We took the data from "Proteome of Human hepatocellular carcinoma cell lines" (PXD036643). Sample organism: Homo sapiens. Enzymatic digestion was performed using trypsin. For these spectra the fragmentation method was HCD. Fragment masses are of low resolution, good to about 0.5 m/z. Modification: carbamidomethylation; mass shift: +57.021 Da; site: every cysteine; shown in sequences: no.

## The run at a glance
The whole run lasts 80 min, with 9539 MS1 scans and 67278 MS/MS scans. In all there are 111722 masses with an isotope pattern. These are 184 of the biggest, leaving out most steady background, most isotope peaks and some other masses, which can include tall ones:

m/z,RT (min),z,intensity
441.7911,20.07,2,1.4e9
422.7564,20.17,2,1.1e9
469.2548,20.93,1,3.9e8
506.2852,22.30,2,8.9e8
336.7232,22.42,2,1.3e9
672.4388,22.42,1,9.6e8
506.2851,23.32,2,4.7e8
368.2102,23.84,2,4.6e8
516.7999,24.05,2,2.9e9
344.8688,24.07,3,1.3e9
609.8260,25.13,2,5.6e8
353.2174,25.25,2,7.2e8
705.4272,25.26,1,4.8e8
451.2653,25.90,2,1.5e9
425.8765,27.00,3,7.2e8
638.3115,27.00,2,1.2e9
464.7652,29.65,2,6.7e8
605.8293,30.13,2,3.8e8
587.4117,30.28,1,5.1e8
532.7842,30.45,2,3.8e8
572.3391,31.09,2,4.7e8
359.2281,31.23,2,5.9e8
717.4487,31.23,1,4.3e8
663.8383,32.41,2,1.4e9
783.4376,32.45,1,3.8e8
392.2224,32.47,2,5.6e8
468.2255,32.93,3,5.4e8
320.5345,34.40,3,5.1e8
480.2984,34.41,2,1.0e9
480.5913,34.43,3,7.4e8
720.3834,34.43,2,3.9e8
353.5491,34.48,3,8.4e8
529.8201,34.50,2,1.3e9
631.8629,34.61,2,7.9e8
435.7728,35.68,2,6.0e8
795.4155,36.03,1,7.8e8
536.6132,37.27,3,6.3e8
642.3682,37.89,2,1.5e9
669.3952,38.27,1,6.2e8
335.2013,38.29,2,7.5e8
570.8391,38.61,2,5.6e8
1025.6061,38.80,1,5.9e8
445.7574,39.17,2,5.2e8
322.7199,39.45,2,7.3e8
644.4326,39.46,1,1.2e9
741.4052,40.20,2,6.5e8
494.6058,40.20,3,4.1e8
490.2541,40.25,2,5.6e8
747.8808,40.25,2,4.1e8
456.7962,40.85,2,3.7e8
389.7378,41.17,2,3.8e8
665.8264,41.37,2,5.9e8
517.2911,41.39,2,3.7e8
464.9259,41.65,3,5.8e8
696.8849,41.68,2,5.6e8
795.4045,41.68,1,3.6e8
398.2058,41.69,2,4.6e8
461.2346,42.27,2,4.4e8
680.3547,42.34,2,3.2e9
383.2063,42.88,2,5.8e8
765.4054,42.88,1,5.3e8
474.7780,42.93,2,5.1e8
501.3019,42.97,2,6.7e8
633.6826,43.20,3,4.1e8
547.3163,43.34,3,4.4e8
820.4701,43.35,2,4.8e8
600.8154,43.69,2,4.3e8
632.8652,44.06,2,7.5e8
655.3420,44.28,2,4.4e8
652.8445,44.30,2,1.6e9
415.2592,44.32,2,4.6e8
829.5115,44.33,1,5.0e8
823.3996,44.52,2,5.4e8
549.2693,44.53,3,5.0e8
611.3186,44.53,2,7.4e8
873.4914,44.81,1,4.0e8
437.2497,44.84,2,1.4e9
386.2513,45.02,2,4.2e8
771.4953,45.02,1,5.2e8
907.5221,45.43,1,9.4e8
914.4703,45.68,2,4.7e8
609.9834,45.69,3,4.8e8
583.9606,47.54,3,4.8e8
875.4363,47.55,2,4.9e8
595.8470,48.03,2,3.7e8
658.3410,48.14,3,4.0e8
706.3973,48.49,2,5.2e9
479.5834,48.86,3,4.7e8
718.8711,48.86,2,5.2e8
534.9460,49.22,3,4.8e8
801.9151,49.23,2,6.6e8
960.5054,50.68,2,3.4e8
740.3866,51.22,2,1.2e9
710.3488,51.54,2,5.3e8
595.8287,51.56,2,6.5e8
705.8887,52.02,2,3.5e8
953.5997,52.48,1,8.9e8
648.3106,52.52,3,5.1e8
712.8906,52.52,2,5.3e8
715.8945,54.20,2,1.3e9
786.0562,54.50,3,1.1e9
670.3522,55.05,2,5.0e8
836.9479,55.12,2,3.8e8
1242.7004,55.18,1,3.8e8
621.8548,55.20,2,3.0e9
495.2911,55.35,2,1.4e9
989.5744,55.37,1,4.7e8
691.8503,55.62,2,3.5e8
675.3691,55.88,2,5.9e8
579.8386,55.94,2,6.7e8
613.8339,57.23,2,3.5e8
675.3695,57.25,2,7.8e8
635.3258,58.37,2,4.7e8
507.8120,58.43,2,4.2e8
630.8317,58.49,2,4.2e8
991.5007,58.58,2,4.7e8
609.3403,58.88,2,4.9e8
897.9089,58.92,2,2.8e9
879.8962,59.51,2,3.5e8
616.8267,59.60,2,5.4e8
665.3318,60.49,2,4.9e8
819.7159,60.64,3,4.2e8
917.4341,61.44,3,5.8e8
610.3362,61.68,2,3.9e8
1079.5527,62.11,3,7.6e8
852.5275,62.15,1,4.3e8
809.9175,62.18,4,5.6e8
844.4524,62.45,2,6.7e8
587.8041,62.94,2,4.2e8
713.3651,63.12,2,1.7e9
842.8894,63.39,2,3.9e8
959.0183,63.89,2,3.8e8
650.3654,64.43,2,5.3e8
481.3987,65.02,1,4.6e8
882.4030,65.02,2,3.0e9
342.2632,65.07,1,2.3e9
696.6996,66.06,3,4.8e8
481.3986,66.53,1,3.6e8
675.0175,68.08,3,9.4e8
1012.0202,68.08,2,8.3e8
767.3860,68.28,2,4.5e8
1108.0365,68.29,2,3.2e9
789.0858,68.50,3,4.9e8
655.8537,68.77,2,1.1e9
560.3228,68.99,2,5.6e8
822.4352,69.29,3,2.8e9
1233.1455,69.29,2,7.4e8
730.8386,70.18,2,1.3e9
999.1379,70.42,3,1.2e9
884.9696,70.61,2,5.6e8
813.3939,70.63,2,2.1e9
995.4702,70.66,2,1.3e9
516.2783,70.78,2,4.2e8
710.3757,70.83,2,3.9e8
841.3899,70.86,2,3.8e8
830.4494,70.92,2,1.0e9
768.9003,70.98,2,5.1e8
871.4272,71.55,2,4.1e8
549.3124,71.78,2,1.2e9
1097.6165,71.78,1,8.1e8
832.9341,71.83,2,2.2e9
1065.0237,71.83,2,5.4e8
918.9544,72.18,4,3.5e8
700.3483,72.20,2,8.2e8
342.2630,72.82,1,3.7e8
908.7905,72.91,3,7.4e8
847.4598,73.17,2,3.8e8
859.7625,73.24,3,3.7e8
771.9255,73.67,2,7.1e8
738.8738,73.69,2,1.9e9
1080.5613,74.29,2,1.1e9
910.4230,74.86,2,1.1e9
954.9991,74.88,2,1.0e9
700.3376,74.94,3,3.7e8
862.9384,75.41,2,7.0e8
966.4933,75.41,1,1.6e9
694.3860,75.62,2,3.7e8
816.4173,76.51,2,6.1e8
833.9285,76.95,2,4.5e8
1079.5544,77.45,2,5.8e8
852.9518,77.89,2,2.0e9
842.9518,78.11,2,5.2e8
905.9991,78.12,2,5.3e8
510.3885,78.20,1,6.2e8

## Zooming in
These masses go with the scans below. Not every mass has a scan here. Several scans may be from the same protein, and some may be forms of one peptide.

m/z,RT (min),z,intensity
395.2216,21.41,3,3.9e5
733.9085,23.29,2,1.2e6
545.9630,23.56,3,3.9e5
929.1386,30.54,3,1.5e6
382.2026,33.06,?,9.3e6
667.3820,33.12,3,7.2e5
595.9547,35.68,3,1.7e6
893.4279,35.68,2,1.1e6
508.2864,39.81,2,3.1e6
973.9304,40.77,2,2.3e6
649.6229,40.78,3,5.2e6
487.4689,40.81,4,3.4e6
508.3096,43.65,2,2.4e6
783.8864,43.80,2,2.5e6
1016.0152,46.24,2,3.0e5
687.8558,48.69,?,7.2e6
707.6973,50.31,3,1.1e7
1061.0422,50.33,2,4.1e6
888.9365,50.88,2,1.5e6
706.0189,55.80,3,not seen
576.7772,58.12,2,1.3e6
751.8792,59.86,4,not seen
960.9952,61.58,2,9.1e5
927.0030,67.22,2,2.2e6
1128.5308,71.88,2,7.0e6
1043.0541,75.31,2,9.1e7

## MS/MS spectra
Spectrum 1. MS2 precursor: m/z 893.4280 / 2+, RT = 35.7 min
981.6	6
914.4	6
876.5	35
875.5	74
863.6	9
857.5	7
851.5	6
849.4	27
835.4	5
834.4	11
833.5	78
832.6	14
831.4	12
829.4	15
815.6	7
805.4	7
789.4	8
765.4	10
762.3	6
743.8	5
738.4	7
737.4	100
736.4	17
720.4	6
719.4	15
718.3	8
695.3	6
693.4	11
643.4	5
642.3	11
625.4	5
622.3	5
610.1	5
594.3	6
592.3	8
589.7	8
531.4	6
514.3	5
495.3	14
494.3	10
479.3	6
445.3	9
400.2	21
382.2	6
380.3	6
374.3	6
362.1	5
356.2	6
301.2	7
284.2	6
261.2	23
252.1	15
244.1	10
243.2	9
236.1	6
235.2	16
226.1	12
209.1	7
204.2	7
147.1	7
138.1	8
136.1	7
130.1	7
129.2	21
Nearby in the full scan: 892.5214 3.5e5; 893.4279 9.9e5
Fragment matches:
- y1 +K, 147.1
- y2 +N, 261.2
- y3 +L, 374.3
- y4 +A, 445.3
- y5 +F, 592.3
- y9, 981.6
- b3 +VYH, 400.2
- b4 +N, 514.3
- b5 +Q, 642.3
- b6 +Y, 805.4
- y1-H2O, 129.2
- y2-H2O, 243.2
- y2-NH3, 244.1
- y3-H2O, 356.2
- b3-H2O, 382.2
- b5-NH3, 625.4
- b7-NH3, 875.5
- a2, 235.2
- imm Y, 136.1
- b5+i, 643.4
- b7-NH3+i, 876.5
Peptide candidates:
1. VYHNQYSTNSFALNK	almost certain, 99%

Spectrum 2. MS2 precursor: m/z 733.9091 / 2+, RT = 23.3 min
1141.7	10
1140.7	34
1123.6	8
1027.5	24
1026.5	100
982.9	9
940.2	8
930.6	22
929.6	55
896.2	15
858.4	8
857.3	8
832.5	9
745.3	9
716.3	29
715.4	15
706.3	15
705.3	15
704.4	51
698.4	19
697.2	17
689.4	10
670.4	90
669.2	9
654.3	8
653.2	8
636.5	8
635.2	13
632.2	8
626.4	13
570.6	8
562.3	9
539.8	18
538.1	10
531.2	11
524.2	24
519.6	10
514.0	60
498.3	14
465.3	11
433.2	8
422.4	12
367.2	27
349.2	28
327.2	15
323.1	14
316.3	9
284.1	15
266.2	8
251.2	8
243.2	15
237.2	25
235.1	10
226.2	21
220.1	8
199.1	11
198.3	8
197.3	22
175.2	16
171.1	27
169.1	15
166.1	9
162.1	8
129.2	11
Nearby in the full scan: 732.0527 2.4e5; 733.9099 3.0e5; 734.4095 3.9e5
Fragment matches:
- y1 +R, 175.2
- y6, 704.4
- y7 +K, 832.5
- y8 +P, 929.6
- y8^2, 465.3
- y9 +P, 1026.5
- y9^2, 514.0
- y10 +N, 1140.7
- b2 +VV, 199.1
- b3 +Q, 327.2
- y10-NH3, 1123.6
- a2, 171.1
- y6+i, 705.3
- y8+i, 930.6
- y9+i, 1027.5
- y10+i, 1141.7
Peptide candidates:
1. VVQNPPKPVMTTR	almost certain, 99%

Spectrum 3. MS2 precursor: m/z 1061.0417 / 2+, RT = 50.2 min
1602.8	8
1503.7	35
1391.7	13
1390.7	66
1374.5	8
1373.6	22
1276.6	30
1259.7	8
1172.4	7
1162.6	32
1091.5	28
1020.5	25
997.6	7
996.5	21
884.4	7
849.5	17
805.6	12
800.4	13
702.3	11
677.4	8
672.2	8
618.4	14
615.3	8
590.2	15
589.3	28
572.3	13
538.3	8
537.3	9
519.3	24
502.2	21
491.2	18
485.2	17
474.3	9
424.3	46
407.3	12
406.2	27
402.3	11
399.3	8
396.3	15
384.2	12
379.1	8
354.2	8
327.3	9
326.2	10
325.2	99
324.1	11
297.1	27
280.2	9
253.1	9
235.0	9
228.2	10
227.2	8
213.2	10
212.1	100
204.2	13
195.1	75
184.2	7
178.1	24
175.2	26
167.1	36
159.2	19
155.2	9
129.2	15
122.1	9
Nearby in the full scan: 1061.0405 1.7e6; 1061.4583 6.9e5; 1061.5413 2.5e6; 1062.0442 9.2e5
Fragment matches:
- y1 +R, 175.2
- y5, 589.3
- y6 +I, 702.3
- y7 +F, 849.5
- y9 +GN, 1020.5
- y10 +A, 1091.5
- y11 +A, 1162.6
- y12 +N, 1276.6
- y13 +N, 1390.7
- y14 +I, 1503.7
- y15 +V, 1602.8
- b2 +GH, 195.1
- b4 +PN, 406.2
- b5 +I, 519.3
- b6 +V, 618.4
- y4-NH3, 485.2
- y5-NH3, 572.3
- y10-H2O^2, 537.3
- y12-NH3, 1259.7
- y13-NH3, 1373.6
- a2, 167.1
- a5, 491.2
- y4 or b5-NH3, 502.2
- y13-NH3+i, 1374.5
- y13+i, 1391.7
Peptide candidates:
1. GHPNIVINNAAGNFISPTER	almost certain, 99%

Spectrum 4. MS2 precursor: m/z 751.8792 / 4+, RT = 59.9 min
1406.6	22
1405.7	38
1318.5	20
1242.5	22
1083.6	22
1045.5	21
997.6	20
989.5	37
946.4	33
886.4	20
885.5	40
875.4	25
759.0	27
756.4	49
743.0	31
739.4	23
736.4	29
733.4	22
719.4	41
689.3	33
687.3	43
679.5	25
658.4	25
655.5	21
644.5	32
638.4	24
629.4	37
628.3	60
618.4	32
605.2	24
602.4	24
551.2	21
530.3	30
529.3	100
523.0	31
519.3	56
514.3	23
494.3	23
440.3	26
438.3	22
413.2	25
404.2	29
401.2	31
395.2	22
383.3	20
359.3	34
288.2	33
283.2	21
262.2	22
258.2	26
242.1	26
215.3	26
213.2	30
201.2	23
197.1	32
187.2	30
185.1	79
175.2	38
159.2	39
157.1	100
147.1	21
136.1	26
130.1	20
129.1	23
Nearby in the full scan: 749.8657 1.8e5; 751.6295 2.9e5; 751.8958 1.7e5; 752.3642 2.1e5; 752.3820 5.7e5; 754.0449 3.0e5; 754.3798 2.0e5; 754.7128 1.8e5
Fragment matches:
- y1 +R, 175.2
- y2 +I, 288.2
- y3 +A, 359.3
- y5 +GL, 529.3
- y6 +V, 628.3
- y7 +Q, 756.4
- y8 +E, 885.5
- y11 +NNE, 1242.5
- y12 +Y, 1405.7
- b2 +LA, 185.1
- y7-NH3, 739.4
- a2 or y1-H2O, 157.1
- imm Y, 136.1
- y5+i, 530.3
- y8+i, 886.4
- y12+i, 1406.6
Peptide candidates:
1. LAIEAGFHHIDSAHVYNNEEQVGLAIR with an M+1 precursor	more likely than not, 75%
2. LAIEAGFHHIDSAHVYN[Deamidated]NEEQVGLAIR	less likely, 5%

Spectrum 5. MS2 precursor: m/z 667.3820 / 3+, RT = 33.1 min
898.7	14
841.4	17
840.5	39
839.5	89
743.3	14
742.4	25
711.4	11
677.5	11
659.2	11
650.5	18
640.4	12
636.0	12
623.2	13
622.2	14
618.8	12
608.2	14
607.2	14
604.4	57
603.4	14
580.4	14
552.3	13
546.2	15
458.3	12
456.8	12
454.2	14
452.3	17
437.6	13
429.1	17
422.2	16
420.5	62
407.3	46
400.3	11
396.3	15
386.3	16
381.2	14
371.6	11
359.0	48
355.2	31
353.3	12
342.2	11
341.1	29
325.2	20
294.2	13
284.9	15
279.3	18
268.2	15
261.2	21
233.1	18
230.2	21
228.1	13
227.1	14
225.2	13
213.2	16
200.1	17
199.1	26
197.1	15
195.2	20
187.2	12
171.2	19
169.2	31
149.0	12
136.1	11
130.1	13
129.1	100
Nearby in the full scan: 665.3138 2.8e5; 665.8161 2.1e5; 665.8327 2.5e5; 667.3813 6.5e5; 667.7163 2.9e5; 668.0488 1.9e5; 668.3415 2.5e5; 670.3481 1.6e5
Fragment matches:
- y4, 386.3
- y5 +C, 546.2
- y7 +PV, 742.4
- y8 +P, 839.5
- b3 +QEP, 355.2
- b4 +V, 454.2
- y1-H2O, 129.1
- a2, 230.2
- b12^3 or y8^2, 420.5
- y7+i, 743.3
- y8+i, 840.5
Peptide candidates:
1. QEPVKPAVLAKPPVCPAAK	highly likely, 90%

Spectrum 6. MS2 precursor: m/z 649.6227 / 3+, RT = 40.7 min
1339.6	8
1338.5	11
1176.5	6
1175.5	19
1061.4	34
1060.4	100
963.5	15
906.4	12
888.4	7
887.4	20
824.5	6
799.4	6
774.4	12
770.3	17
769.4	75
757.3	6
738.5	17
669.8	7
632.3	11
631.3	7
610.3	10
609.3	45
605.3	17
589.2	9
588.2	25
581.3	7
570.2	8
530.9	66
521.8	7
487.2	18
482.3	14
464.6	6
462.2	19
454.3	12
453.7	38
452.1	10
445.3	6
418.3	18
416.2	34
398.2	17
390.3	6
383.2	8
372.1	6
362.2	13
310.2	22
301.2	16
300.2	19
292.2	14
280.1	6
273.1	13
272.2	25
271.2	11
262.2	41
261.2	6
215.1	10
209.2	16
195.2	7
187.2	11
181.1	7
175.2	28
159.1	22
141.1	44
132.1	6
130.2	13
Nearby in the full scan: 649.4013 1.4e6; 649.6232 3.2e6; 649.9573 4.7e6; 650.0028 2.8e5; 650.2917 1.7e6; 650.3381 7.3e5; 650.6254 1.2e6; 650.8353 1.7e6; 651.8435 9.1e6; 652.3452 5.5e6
Fragment matches:
- y1 +R, 175.2
- y2 +S, 262.2
- y4 +AE, 462.2
- y6 +CF, 769.4
- y7 +H, 906.4
- y7^2, 453.7
- y8 +G, 963.5
- y8^2, 482.3
- y9 +P, 1060.4
- y9^2, 530.9
- y10 +D, 1175.5
- y10^2, 588.2
- y12^2 +HY, 738.5
- y14^2 +TA, 824.5
- b2 +IW, 300.2
- b7, 887.4
- y4-NH3, 445.3
- b3-H2O, 383.2
- a2, 272.2
- y5 or b5, 609.3
- y11 or b11, 1338.5
- imm W, 159.1
- y6+i, 770.3
- y9+i, 1061.4
- y10+i, 1176.5
Peptide candidates:
1. IWTAHYDPGHCFAESR	almost certain, 99%

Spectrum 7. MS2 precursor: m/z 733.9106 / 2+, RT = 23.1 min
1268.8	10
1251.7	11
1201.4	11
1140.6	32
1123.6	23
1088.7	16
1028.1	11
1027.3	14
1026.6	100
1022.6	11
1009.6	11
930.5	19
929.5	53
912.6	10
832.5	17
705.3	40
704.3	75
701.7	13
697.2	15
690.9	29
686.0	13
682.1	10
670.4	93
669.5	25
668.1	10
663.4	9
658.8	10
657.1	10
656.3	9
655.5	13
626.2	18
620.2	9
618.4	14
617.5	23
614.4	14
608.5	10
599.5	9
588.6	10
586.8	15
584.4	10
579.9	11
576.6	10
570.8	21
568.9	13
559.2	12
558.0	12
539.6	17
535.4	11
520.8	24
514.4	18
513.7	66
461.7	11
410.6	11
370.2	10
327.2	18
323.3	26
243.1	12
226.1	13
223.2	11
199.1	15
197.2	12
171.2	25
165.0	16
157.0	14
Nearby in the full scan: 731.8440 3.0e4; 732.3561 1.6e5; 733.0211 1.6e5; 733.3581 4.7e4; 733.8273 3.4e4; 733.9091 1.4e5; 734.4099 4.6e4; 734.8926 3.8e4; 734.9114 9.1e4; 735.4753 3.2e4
The same precursor as scan 2 and at about the same time. The peaks in common include that scan's b2, b3, y6, y7, y8, y9, y9^2 and y10.
Fragment matches:
- y6, 704.3
- y7 +K, 832.5
- y8 +P, 929.5
- y9 +P, 1026.6
- y9^2, 513.7
- y10 +N, 1140.6
- y10^2, 570.8
- y11 +Q, 1268.8
- b2 +VV, 199.1
- b3 +Q, 327.2
- y1-H2O, 157.0
- y9-NH3, 1009.6
- y10-NH3, 1123.6
- a2, 171.2
- y6+i, 705.3
- y8+i, 930.5
Peptide candidates:
1. VVQNPPKPVMTTR	almost certain, 99%

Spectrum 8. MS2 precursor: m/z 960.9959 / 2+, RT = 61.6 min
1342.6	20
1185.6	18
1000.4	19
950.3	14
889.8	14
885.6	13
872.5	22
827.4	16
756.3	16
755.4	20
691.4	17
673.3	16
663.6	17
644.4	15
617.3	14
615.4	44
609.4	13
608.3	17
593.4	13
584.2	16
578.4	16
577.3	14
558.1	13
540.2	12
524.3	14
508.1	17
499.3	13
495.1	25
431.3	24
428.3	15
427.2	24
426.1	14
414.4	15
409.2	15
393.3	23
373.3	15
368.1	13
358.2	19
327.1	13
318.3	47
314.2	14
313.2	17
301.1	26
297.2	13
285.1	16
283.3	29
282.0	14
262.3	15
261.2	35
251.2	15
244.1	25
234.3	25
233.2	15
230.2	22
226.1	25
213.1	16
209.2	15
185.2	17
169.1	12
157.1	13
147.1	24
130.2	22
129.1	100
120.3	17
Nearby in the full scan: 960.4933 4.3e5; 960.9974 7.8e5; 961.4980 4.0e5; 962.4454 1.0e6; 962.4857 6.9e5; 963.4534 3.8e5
Fragment matches:
- y1 +K, 147.1
- y2 +N, 261.2
- y3 +G, 318.3
- y4 +I, 431.3
- y5 +F, 578.4
- y6 +L, 691.4
- y10, 1185.6
- y10^2, 593.4
- b2 +TK, 230.2
- b3 +Y, 393.3
- b4 +D, 508.1
- b7 +NLH, 872.5
- b10^2 +LED, 615.4
- b11 +L, 1342.6
- y1-H2O, 129.1
- b2-NH3, 213.1
Peptide candidates:
1. TKYDNLHLEDLFIGNK with an M+1 precursor	almost certain, 99%

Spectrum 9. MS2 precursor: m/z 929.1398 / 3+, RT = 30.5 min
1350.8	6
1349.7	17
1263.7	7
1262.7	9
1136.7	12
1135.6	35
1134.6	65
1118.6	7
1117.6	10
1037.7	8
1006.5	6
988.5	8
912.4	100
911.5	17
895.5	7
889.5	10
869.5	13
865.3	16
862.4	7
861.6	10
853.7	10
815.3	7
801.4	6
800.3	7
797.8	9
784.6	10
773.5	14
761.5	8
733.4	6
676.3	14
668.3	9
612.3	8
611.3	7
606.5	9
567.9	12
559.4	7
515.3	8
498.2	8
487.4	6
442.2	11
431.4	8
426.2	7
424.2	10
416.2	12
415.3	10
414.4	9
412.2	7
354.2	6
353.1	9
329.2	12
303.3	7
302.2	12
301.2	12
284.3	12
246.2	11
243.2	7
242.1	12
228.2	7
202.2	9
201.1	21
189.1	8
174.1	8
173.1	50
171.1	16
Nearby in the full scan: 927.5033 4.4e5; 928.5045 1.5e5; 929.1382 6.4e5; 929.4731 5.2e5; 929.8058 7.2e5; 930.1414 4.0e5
Fragment matches:
- y2 +VK, 246.2
- y4 +GQ, 431.4
- y5 +Q, 559.4
- y9, 1037.7
- y10 +P, 1134.6
- y10^2, 567.9
- y11 +Q, 1262.7
- y12 +S, 1349.7
- y15^2 +SSA, 797.8
- b2 +SL, 201.1
- b3 +T, 302.2
- y2-H2O, 228.2
- y10-NH3, 1117.6
- b5-H2O, 442.2
- a2, 173.1
- y10-NH3+i, 1118.6
- y10+i, 1135.6
- y11+i, 1263.7
- y12+i, 1350.8
Peptide candidates:
1. SLTSATSTSNIQSSASQPPRPQQGQVK	highly likely, 90%

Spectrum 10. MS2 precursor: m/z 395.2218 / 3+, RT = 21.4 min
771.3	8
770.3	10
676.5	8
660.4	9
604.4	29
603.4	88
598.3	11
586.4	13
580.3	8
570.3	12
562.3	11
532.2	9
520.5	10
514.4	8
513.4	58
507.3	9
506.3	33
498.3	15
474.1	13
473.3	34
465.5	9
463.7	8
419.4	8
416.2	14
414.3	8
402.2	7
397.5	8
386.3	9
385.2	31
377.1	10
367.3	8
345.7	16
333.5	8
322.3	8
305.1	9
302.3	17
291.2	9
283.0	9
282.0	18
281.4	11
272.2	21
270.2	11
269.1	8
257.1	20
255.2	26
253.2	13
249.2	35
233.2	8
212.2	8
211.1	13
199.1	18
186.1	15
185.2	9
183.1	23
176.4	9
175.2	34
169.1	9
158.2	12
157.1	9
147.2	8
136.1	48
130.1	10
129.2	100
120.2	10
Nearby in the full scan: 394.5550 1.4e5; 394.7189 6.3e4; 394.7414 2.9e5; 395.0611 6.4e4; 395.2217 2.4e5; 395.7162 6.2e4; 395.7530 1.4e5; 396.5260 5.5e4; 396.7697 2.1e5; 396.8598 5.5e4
Fragment matches:
- y1 +R, 175.2
- y2 +P, 272.2
- y4 +SN, 473.3
- y5 +I, 586.4
- y7 +PS, 770.3
- y9^2 +IR, 520.5
- b4, 414.3
- b6 +PS, 598.3
- y1-H2O, 157.1
- y2-NH3, 255.2
- y4+i, 474.1
Peptide candidates:
1. GSIRPSISNPR	almost certain, 99%

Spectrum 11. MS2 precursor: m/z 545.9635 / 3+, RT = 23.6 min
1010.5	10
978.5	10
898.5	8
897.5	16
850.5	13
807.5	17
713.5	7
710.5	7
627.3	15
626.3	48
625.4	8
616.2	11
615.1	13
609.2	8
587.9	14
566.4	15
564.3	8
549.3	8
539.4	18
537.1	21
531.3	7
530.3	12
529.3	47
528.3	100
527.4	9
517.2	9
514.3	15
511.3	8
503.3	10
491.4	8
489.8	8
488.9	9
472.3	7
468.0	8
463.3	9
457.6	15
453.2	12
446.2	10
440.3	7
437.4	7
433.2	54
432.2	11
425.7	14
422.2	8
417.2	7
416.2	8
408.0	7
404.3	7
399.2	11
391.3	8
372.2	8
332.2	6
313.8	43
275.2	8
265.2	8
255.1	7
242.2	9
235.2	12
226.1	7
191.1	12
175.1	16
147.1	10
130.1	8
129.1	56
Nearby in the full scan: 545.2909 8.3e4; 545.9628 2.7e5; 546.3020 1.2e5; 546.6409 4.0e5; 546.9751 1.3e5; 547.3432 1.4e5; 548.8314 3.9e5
Fragment matches:
- y1 +R, 175.1
- y3 +CP, 432.2
- y4^2 +P, 265.2
- y5 +P, 626.3
- y5^2, 313.8
- y10^2, 539.4
- y11^2 +P, 587.9
- b9, 897.5
- b10 +L, 1010.5
- y2-NH3, 255.1
- y4-H2O, 511.3
- y5-NH3, 609.2
- y8-H2O^2, 433.2
- b9-H2O^2, 440.3
- y5+i, 627.3
- b9+i, 898.5
Peptide candidates:
1. VKPHPPPSGLPPCPR	almost certain, 99%

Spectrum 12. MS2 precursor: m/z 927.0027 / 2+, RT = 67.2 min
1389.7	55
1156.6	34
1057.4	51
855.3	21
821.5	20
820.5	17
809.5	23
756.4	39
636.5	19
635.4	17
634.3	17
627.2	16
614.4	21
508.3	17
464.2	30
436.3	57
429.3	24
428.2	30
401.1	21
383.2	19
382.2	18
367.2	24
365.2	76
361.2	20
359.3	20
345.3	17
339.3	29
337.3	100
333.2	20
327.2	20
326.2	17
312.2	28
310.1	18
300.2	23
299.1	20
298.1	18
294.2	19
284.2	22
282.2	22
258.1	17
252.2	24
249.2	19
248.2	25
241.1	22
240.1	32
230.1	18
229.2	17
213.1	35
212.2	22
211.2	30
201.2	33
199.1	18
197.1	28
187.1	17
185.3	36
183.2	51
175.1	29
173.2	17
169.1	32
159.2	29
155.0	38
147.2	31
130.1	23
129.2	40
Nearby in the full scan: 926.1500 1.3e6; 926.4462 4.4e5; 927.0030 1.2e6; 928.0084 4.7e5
Fragment matches:
- y1 +K, 147.2
- y3 +VS, 333.2
- y6 +VSD, 634.3
- y13, 1389.7
- b2 +PG, 155.0
- b3 +P, 252.2
- b4 +I, 365.2
- b5 +V, 464.2
- a5, 436.3
Peptide candidates:
1. PGPIVPPVYGLEVSDVSK	more likely than not, 75%

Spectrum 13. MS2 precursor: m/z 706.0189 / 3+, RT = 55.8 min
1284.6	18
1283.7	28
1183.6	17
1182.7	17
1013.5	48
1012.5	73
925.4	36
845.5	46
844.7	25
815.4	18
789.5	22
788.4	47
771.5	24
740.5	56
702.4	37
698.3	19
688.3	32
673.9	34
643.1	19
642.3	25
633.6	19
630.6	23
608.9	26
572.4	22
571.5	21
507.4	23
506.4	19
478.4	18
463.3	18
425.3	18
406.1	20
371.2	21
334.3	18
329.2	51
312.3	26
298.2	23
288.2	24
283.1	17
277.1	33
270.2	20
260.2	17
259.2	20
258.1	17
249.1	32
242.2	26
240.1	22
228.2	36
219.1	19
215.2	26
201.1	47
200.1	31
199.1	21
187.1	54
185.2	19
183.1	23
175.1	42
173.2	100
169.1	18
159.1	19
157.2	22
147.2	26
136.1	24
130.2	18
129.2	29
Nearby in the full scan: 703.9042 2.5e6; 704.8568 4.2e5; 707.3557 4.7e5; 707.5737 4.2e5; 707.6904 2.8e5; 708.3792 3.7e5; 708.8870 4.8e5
Fragment matches:
- y1 +R, 175.1
- y2 +H, 312.3
- y3 +L, 425.3
- y4 +F, 572.4
- y6 +SE, 788.4
- y7 +H, 925.4
- y7^2, 463.3
- y8 +S, 1012.5
- y10 +GI, 1182.7
- y11 +T, 1283.7
- y11^2, 642.3
- y13^2 +EE, 771.5
- b2 +SL, 201.1
- b3 +Q, 329.2
- y1-H2O, 157.2
- b2-H2O, 183.1
- b7-H2O, 815.4
- a2, 173.2
- y6+i, 789.5
- y8+i, 1013.5
- y11+i, 1284.6
Peptide candidates:
1. SLQVFEETGISHSEFLHR	almost certain, 99%

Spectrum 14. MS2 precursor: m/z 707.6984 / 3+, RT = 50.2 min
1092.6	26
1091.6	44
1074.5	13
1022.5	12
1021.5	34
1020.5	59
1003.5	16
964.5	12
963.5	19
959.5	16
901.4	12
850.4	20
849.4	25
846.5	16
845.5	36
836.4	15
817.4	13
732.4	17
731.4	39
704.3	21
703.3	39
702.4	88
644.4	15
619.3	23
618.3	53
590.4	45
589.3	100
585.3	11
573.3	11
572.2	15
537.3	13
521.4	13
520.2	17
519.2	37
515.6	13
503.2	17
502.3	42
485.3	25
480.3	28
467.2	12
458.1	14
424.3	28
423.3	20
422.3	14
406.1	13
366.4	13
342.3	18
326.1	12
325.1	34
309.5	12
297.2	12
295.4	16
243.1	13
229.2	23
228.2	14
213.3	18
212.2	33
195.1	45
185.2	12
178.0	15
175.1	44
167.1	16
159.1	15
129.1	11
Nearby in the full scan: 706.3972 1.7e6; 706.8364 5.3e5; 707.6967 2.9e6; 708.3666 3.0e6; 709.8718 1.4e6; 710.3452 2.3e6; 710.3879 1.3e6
Same neutral mass as scan 3, in a different charge state and at about the same time. Recurring here: scan 3's b5, b6, y1, y5, y6, y7, y9 and y10.
Fragment matches:
- y1 +R, 175.1
- y4 +PTE, 502.3
- y5 +S, 589.3
- y6 +I, 702.4
- y7 +F, 849.4
- y8 +N, 963.5
- y9 +G, 1020.5
- y10 +A, 1091.6
- b2 +GH, 195.1
- b4 +PN, 406.1
- b5 +I, 519.2
- b6 +V, 618.3
- b7 +I, 731.4
- b7^2, 366.4
- b8 +N, 845.5
- b8^2, 423.3
- b9 +N, 959.5
- b9^2, 480.3
- y4-NH3, 485.3
- y5-NH3, 572.2
- y9-NH3, 1003.5
- y10-NH3, 1074.5
- a2, 167.1
- y4+i, 503.2
- y5+i, 590.4
- b6+i, 619.3
- y6+i, 703.3
- b7+i, 732.4
- b8+i, 846.5
- y8+i, 964.5
- y9+i, 1021.5
- y10+i, 1092.6
Peptide candidates:
1. GHPNIVINNAAGNFISPTER	almost certain, 99%

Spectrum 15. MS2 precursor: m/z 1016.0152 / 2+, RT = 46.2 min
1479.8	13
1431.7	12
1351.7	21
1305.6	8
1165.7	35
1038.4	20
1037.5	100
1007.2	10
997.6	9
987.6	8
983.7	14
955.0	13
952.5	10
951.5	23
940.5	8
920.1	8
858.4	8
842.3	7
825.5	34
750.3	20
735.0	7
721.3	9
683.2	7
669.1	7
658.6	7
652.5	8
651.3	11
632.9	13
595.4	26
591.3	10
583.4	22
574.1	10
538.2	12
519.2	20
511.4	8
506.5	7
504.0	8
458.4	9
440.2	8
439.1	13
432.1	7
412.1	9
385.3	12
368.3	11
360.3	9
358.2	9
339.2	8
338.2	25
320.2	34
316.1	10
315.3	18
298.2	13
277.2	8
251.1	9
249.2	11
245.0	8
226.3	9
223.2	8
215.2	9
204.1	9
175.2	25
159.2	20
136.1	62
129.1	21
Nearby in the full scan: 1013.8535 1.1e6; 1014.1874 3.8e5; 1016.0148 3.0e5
Fragment matches:
- y4, 458.4
- y5 +H, 595.4
- y7 +TE, 825.5
- y8 +D, 940.5
- y9 +P, 1037.5
- y9^2, 519.2
- y10 +K, 1165.7
- y10^2, 583.4
- y11 +W, 1351.7
- y13 +GA, 1479.8
- b3 +SSY, 338.2
- b3-H2O, 320.2
- b6-H2O, 591.3
- y1 or b2, 175.2
- y16-H2O^2 or b17-H2O^2, 920.1
- precursor-H2O^2, 1007.2
- imm Y, 136.1
- imm W, 159.2
- y9+i, 1038.4
Peptide candidates:
1. SSYLTGAWKPDTEHAVIR	almost certain, 99%

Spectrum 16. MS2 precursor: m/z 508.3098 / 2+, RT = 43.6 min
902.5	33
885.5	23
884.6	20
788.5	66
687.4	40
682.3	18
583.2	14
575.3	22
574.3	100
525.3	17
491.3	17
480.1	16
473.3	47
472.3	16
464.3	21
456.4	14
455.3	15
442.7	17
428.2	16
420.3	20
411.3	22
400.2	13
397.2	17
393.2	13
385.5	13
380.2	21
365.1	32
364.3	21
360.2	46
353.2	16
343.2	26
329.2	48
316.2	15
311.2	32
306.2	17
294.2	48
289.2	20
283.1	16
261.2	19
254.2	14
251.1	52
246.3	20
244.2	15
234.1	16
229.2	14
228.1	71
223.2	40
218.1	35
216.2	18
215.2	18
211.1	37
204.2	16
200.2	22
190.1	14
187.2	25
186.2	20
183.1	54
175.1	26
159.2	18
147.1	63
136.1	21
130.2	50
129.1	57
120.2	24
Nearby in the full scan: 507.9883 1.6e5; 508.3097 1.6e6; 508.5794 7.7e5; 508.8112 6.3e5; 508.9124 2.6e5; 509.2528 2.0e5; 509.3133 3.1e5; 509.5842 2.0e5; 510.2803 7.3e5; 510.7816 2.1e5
Fragment matches:
- y1 +K, 147.1
- y2 +V, 246.3
- y3 +N, 360.2
- y4 +L, 473.3
- y5 +T, 574.3
- y6 +L, 687.4
- y7 +T, 788.5
- y8 +N, 902.5
- b2 +LN, 228.1
- b3 +T, 329.2
- y1-H2O, 129.1
- y8-NH3, 885.5
- b2-NH3, 211.1
- b3-H2O, 311.2
- b5-H2O, 525.3
- a2, 200.2
- y5+i, 575.3
Peptide candidates:
1. LNTLTLNVK	almost certain, 99%

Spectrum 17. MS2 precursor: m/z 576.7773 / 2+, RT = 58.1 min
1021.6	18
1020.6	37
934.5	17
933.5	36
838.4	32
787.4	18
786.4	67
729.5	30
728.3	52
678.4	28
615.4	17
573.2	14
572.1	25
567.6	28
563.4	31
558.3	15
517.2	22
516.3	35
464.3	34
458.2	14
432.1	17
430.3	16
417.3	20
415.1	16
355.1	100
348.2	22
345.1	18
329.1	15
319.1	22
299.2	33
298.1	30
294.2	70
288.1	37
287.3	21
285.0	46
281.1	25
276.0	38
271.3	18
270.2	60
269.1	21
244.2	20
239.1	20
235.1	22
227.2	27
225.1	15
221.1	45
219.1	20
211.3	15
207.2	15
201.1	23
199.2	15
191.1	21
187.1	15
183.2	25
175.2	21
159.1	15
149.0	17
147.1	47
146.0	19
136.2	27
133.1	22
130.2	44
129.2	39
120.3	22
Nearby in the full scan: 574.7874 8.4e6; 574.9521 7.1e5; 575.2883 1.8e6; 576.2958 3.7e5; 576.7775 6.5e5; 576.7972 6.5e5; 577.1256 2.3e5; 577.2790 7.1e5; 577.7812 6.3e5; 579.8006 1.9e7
Fragment matches:
- y1 +K, 147.1
- y2 +F, 294.2
- y4 +GI, 464.3
- y5 +V, 563.4
- y6 +D, 678.4
- y7 +C, 838.4
- y1-H2O, 129.2
- b2-NH3, 298.1
- b3-NH3, 458.2
- b4-H2O, 572.1
- imm W, 159.1
Peptide candidates:
1. QWCDVGIFK	almost certain, 99%

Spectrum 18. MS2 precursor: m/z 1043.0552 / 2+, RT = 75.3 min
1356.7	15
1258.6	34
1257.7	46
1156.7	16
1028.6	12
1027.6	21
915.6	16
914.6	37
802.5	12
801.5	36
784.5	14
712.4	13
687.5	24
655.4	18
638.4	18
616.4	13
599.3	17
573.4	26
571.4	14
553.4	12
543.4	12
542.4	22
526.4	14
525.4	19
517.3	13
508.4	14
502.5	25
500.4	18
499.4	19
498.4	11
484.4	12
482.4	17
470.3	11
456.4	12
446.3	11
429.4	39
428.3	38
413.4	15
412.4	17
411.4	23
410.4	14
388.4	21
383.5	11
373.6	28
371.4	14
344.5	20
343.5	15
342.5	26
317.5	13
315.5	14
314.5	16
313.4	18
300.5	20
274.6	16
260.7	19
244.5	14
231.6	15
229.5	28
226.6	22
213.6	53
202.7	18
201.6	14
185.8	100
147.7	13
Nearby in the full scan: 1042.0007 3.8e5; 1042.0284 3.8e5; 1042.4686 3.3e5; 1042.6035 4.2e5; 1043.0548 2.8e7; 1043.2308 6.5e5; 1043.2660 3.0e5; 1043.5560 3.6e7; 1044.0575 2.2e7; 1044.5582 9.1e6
Fragment matches:
- y3 +LLK, 373.6
- y4 +E, 502.5
- y5 +A, 573.4
- y6 +N, 687.5
- y7 +N, 801.5
- y8 +L, 914.6
- y9 +I, 1027.6
- y10 +E, 1156.7
- y11 +T, 1257.7
- y12 +V, 1356.7
- b3 +IVE, 342.5
- b4 +N, 456.4
- y4-H2O, 484.4
- y7-NH3, 784.5
- b5-H2O, 525.4
- b7-NH3, 712.4
- a4, 428.3
- y7+i, 802.5
- y8+i, 915.6
- y9+i, 1028.6
- y11+i, 1258.6
Peptide candidates:
1. IVENSDAVTEILNNAELLK	almost certain, 99%

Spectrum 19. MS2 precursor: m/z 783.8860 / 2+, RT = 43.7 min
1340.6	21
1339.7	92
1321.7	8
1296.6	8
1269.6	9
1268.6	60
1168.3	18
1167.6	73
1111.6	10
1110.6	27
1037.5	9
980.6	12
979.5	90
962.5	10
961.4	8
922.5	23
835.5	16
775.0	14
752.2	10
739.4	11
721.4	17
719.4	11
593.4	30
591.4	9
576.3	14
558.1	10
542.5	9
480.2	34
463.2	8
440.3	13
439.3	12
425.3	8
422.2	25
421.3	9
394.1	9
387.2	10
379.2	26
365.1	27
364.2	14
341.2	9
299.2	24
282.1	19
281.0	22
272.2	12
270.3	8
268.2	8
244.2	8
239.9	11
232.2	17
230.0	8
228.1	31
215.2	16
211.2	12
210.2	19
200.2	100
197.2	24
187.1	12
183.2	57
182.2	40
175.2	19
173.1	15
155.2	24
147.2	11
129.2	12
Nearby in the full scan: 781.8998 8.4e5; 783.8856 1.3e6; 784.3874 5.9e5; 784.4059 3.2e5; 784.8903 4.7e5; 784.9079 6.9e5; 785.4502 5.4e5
Fragment matches:
- y1 +R, 175.2
- y2 +G, 232.2
- y3 +F, 379.2
- y4 +T, 480.2
- y5 +I, 593.4
- y6 +Q, 721.4
- y7 +N, 835.5
- y8 +S, 922.5
- y9 +G, 979.5
- y10 +M, 1110.6
- y11 +G, 1167.6
- y12 +T, 1268.6
- y13 +A, 1339.7
- b2 +QV, 228.1
- b3 +A, 299.2
- y2-NH3, 215.2
- y4-NH3, 463.2
- y5-NH3, 576.3
- y13-H2O, 1321.7
- b2-H2O, 210.2
- b5-H2O, 439.3
- b5-NH3, 440.3
- a2, 200.2
- precursor-H2O^2, 775.0
- y9+i, 980.6
- y10+i, 1111.6
- y12+i, 1269.6
- y13+i, 1340.6
Peptide candidates:
1. QVATGMGSNQITFGR	almost certain, 99%

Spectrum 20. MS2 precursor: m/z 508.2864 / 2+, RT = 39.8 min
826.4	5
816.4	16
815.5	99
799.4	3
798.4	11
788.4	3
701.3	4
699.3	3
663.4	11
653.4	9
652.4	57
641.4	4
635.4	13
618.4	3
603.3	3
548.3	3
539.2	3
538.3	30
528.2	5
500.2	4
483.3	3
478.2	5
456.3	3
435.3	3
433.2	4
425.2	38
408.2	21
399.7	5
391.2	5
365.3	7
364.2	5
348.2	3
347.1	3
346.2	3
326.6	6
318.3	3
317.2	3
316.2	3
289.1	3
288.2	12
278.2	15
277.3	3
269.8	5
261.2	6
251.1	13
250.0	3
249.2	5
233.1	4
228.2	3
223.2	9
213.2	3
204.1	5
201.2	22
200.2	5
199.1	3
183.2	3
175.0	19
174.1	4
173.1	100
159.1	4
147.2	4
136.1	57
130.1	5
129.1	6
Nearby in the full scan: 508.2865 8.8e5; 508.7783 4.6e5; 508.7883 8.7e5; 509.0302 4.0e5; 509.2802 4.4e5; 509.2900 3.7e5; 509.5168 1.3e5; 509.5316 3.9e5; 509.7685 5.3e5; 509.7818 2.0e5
Fragment matches:
- y1 +R, 175.0
- y2 +L, 288.2
- y3 +H, 425.2
- y4 +I, 538.3
- y5 +N, 652.4
- y6 +Y, 815.5
- b2 +SL, 201.2
- b3 +Y, 364.2
- b4 +N, 478.2
- y5-NH3, 635.4
- y6-NH3, 798.4
- b2-H2O, 183.2
- b3-H2O, 346.2
- a2, 173.1
- y3-NH3 or y6^2, 408.2
- imm Y, 136.1
- y4+i, 539.2
- y5+i, 653.4
- y6-NH3+i, 799.4
- y6+i, 816.4
Peptide candidates:
1. SLYNIHLR	almost certain, 99%

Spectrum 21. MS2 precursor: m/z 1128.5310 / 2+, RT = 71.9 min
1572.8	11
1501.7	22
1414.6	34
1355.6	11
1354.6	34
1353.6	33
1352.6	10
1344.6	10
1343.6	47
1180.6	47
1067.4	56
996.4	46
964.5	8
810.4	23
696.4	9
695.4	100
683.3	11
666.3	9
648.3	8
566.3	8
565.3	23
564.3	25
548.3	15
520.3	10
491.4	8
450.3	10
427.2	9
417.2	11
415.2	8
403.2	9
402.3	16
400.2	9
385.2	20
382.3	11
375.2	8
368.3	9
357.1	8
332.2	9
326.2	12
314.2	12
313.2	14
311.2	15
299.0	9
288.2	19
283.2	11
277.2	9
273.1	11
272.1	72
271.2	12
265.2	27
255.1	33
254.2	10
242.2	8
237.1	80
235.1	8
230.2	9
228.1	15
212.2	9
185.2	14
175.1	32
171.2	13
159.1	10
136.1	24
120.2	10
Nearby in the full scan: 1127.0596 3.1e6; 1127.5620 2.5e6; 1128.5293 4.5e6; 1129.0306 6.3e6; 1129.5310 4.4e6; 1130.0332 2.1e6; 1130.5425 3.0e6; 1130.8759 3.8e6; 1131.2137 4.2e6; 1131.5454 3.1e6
Fragment matches:
- y1 +R, 175.1
- y2 +P, 272.1
- y3 +I, 385.2
- y4 +Y, 548.3
- y5 +F, 695.4
- y6 +D, 810.4
- y8 +GE, 996.4
- y9 +A, 1067.4
- y10 +L, 1180.6
- y11 +Y, 1343.6
- y12 +A, 1414.6
- y13 +S, 1501.7
- y14 +A, 1572.8
- b2 +TY, 265.2
- y2-H2O, 254.2
- y2-NH3, 255.1
- y3-NH3, 368.3
- b7-H2O, 666.3
- a2, 237.1
- imm Y, 136.1
- y5+i, 696.4
- y11+i, 1344.6
Peptide candidates:
1. TYFGGGTASAYLAGEDFYIPR	almost certain, 99%

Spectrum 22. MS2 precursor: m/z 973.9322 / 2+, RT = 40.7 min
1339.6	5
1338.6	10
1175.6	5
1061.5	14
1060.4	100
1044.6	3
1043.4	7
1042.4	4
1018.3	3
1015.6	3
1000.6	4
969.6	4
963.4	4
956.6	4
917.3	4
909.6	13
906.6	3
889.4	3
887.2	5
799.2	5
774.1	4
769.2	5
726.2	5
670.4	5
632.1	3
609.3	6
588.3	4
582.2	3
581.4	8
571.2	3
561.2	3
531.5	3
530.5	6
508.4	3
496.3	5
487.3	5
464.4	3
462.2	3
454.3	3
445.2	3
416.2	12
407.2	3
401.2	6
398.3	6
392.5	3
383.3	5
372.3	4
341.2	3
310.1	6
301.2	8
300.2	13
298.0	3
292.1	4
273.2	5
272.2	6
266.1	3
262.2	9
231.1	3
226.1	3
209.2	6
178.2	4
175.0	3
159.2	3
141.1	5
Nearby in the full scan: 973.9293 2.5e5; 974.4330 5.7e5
The same neutral mass as scan 6, at another charge and at about the same time. The peaks in common include that scan's y1, y2, y4, y6, y8, y9, y10 and y10^2.
Fragment matches:
- y1 +R, 175.0
- y2 +S, 262.2
- y4 +AE, 462.2
- y6 +CF, 769.2
- y8 +GH, 963.4
- y9 +P, 1060.4
- y10 +D, 1175.6
- y10^2, 588.3
- b2 +IW, 300.2
- b3 +T, 401.2
- y4-NH3, 445.2
- y7-NH3, 889.4
- y9-H2O, 1042.4
- y9-NH3, 1043.4
- b3-H2O, 383.3
- b4-H2O, 454.3
- a2, 272.2
- a5, 581.4
- y11 or b11, 1338.6
- imm W, 159.2
- y9-NH3+i, 1044.6
- y9+i, 1061.5
Peptide candidates:
1. IWTAHYDPGHCFAESR	almost certain, 99%

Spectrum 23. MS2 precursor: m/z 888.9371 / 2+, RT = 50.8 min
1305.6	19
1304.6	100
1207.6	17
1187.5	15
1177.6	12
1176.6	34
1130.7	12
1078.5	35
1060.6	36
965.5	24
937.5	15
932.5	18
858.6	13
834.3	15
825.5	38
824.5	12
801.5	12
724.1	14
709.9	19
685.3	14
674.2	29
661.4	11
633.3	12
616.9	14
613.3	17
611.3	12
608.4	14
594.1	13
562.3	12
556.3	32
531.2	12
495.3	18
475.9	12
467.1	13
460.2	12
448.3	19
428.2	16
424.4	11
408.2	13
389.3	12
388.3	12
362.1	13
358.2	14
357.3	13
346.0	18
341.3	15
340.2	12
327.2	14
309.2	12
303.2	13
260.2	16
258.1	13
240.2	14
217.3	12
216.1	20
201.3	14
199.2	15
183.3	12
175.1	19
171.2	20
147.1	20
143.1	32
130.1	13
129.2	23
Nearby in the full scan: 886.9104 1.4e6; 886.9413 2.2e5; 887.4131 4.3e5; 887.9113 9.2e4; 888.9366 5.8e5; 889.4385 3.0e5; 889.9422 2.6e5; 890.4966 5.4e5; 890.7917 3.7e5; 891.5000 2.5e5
Fragment matches:
- y1 +K, 147.1
- y2 +L, 260.2
- y5 +CAA, 562.3
- y9, 1060.6
- y10 +F, 1207.6
- y11 +P, 1304.6
- b2 +GI, 171.2
- b3 +S, 258.1
- b9, 965.5
- b10 +L, 1078.5
- b11^2 +H, 608.4
- y1-H2O, 129.2
- b3-H2O, 240.2
- b4-H2O, 327.2
- a2, 143.1
- y11+i, 1305.6
Peptide candidates:
1. GISSQPFPELHCAALK with a sodium ion in place of a proton (+21.982 Da); the site is not settled	highly likely, 90%

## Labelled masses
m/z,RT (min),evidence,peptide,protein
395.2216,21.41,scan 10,GSIRPSISNPR,GOLGA1
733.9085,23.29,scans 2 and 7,VVQNPPKPVMTTR,FNBP4
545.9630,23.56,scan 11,VKPHPPPSGLPPCPR,HCFC2
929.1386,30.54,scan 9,SLTSATSTSNIQSSASQPPRPQQGQVK,BPTF
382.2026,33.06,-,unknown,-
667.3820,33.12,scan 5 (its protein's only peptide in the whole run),QEPVKPAVLAKPPVCPAAK,FAM110B (rests on one peptide)
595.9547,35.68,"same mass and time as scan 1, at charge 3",VYHNQYSTNSFALNK,BPTF
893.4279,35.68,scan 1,VYHNQYSTNSFALNK,BPTF
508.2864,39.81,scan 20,SLYNIHLR,MOCOS
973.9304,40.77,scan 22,IWTAHYDPGHCFAESR,ALG2
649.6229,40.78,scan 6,IWTAHYDPGHCFAESR,ALG2
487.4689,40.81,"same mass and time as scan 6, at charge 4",IWTAHYDPGHCFAESR,ALG2
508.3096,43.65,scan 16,LNTLTLNVK,FLOT1
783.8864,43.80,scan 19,QVATGMGSNQITFGR,EPN2
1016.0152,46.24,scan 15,SSYLTGAWKPDTEHAVIR,ADA
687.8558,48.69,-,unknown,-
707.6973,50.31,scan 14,GHPNIVINNAAGNFISPTER,DECR1
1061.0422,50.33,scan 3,GHPNIVINNAAGNFISPTER,DECR1
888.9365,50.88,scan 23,"GISSQPFPELHCAALK and a sodium ion in place of a proton (+21.982 Da), position not fixed by the fragments",PSMD5
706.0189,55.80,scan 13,SLQVFEETGISHSEFLHR,TRIT1
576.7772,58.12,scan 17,QWCDVGIFK,HCFC2
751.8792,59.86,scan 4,LAIEAGFHHIDSAHVYNNEEQVGLAIR with an M+1 precursor (uncertain),"AKR1C2, if the peptide is right"
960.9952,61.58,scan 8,TKYDNLHLEDLFIGNK with an M+1 precursor,NME7
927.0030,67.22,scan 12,PGPIVPPVYGLEVSDVSK (uncertain),"TRIT1, if the peptide is right"
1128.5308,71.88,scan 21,TYFGGGTASAYLAGEDFYIPR,MOCOS
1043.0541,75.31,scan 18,IVENSDAVTEILNNAELLK,PSMD5

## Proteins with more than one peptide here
- Scans 1 and 9: 2 peptides of Nucleosome-remodeling factor subunit BPTF (BPTF, Q12830). These scans cover residues 850-864 and 2246-2272 of its 3046 residues.
- Scans 11 and 17: 2 peptides of Host cell factor 2 (HCFC2, Q9Y5Z7). These scans cover residues 113-127 and 597-605 of its 792 residues.
- Scans 18 and 23: 2 peptides of 26S proteasome non-ATPase regulatory subunit 5 (PSMD5, Q16401). These scans cover residues 110-128 and 401-416 of its 504 residues.
- Scans 20 and 21: 2 peptides of Molybdenum cofactor sulfurase (MOCOS, Q96EN8). These scans cover residues 288-308 and 412-419 of its 888 residues.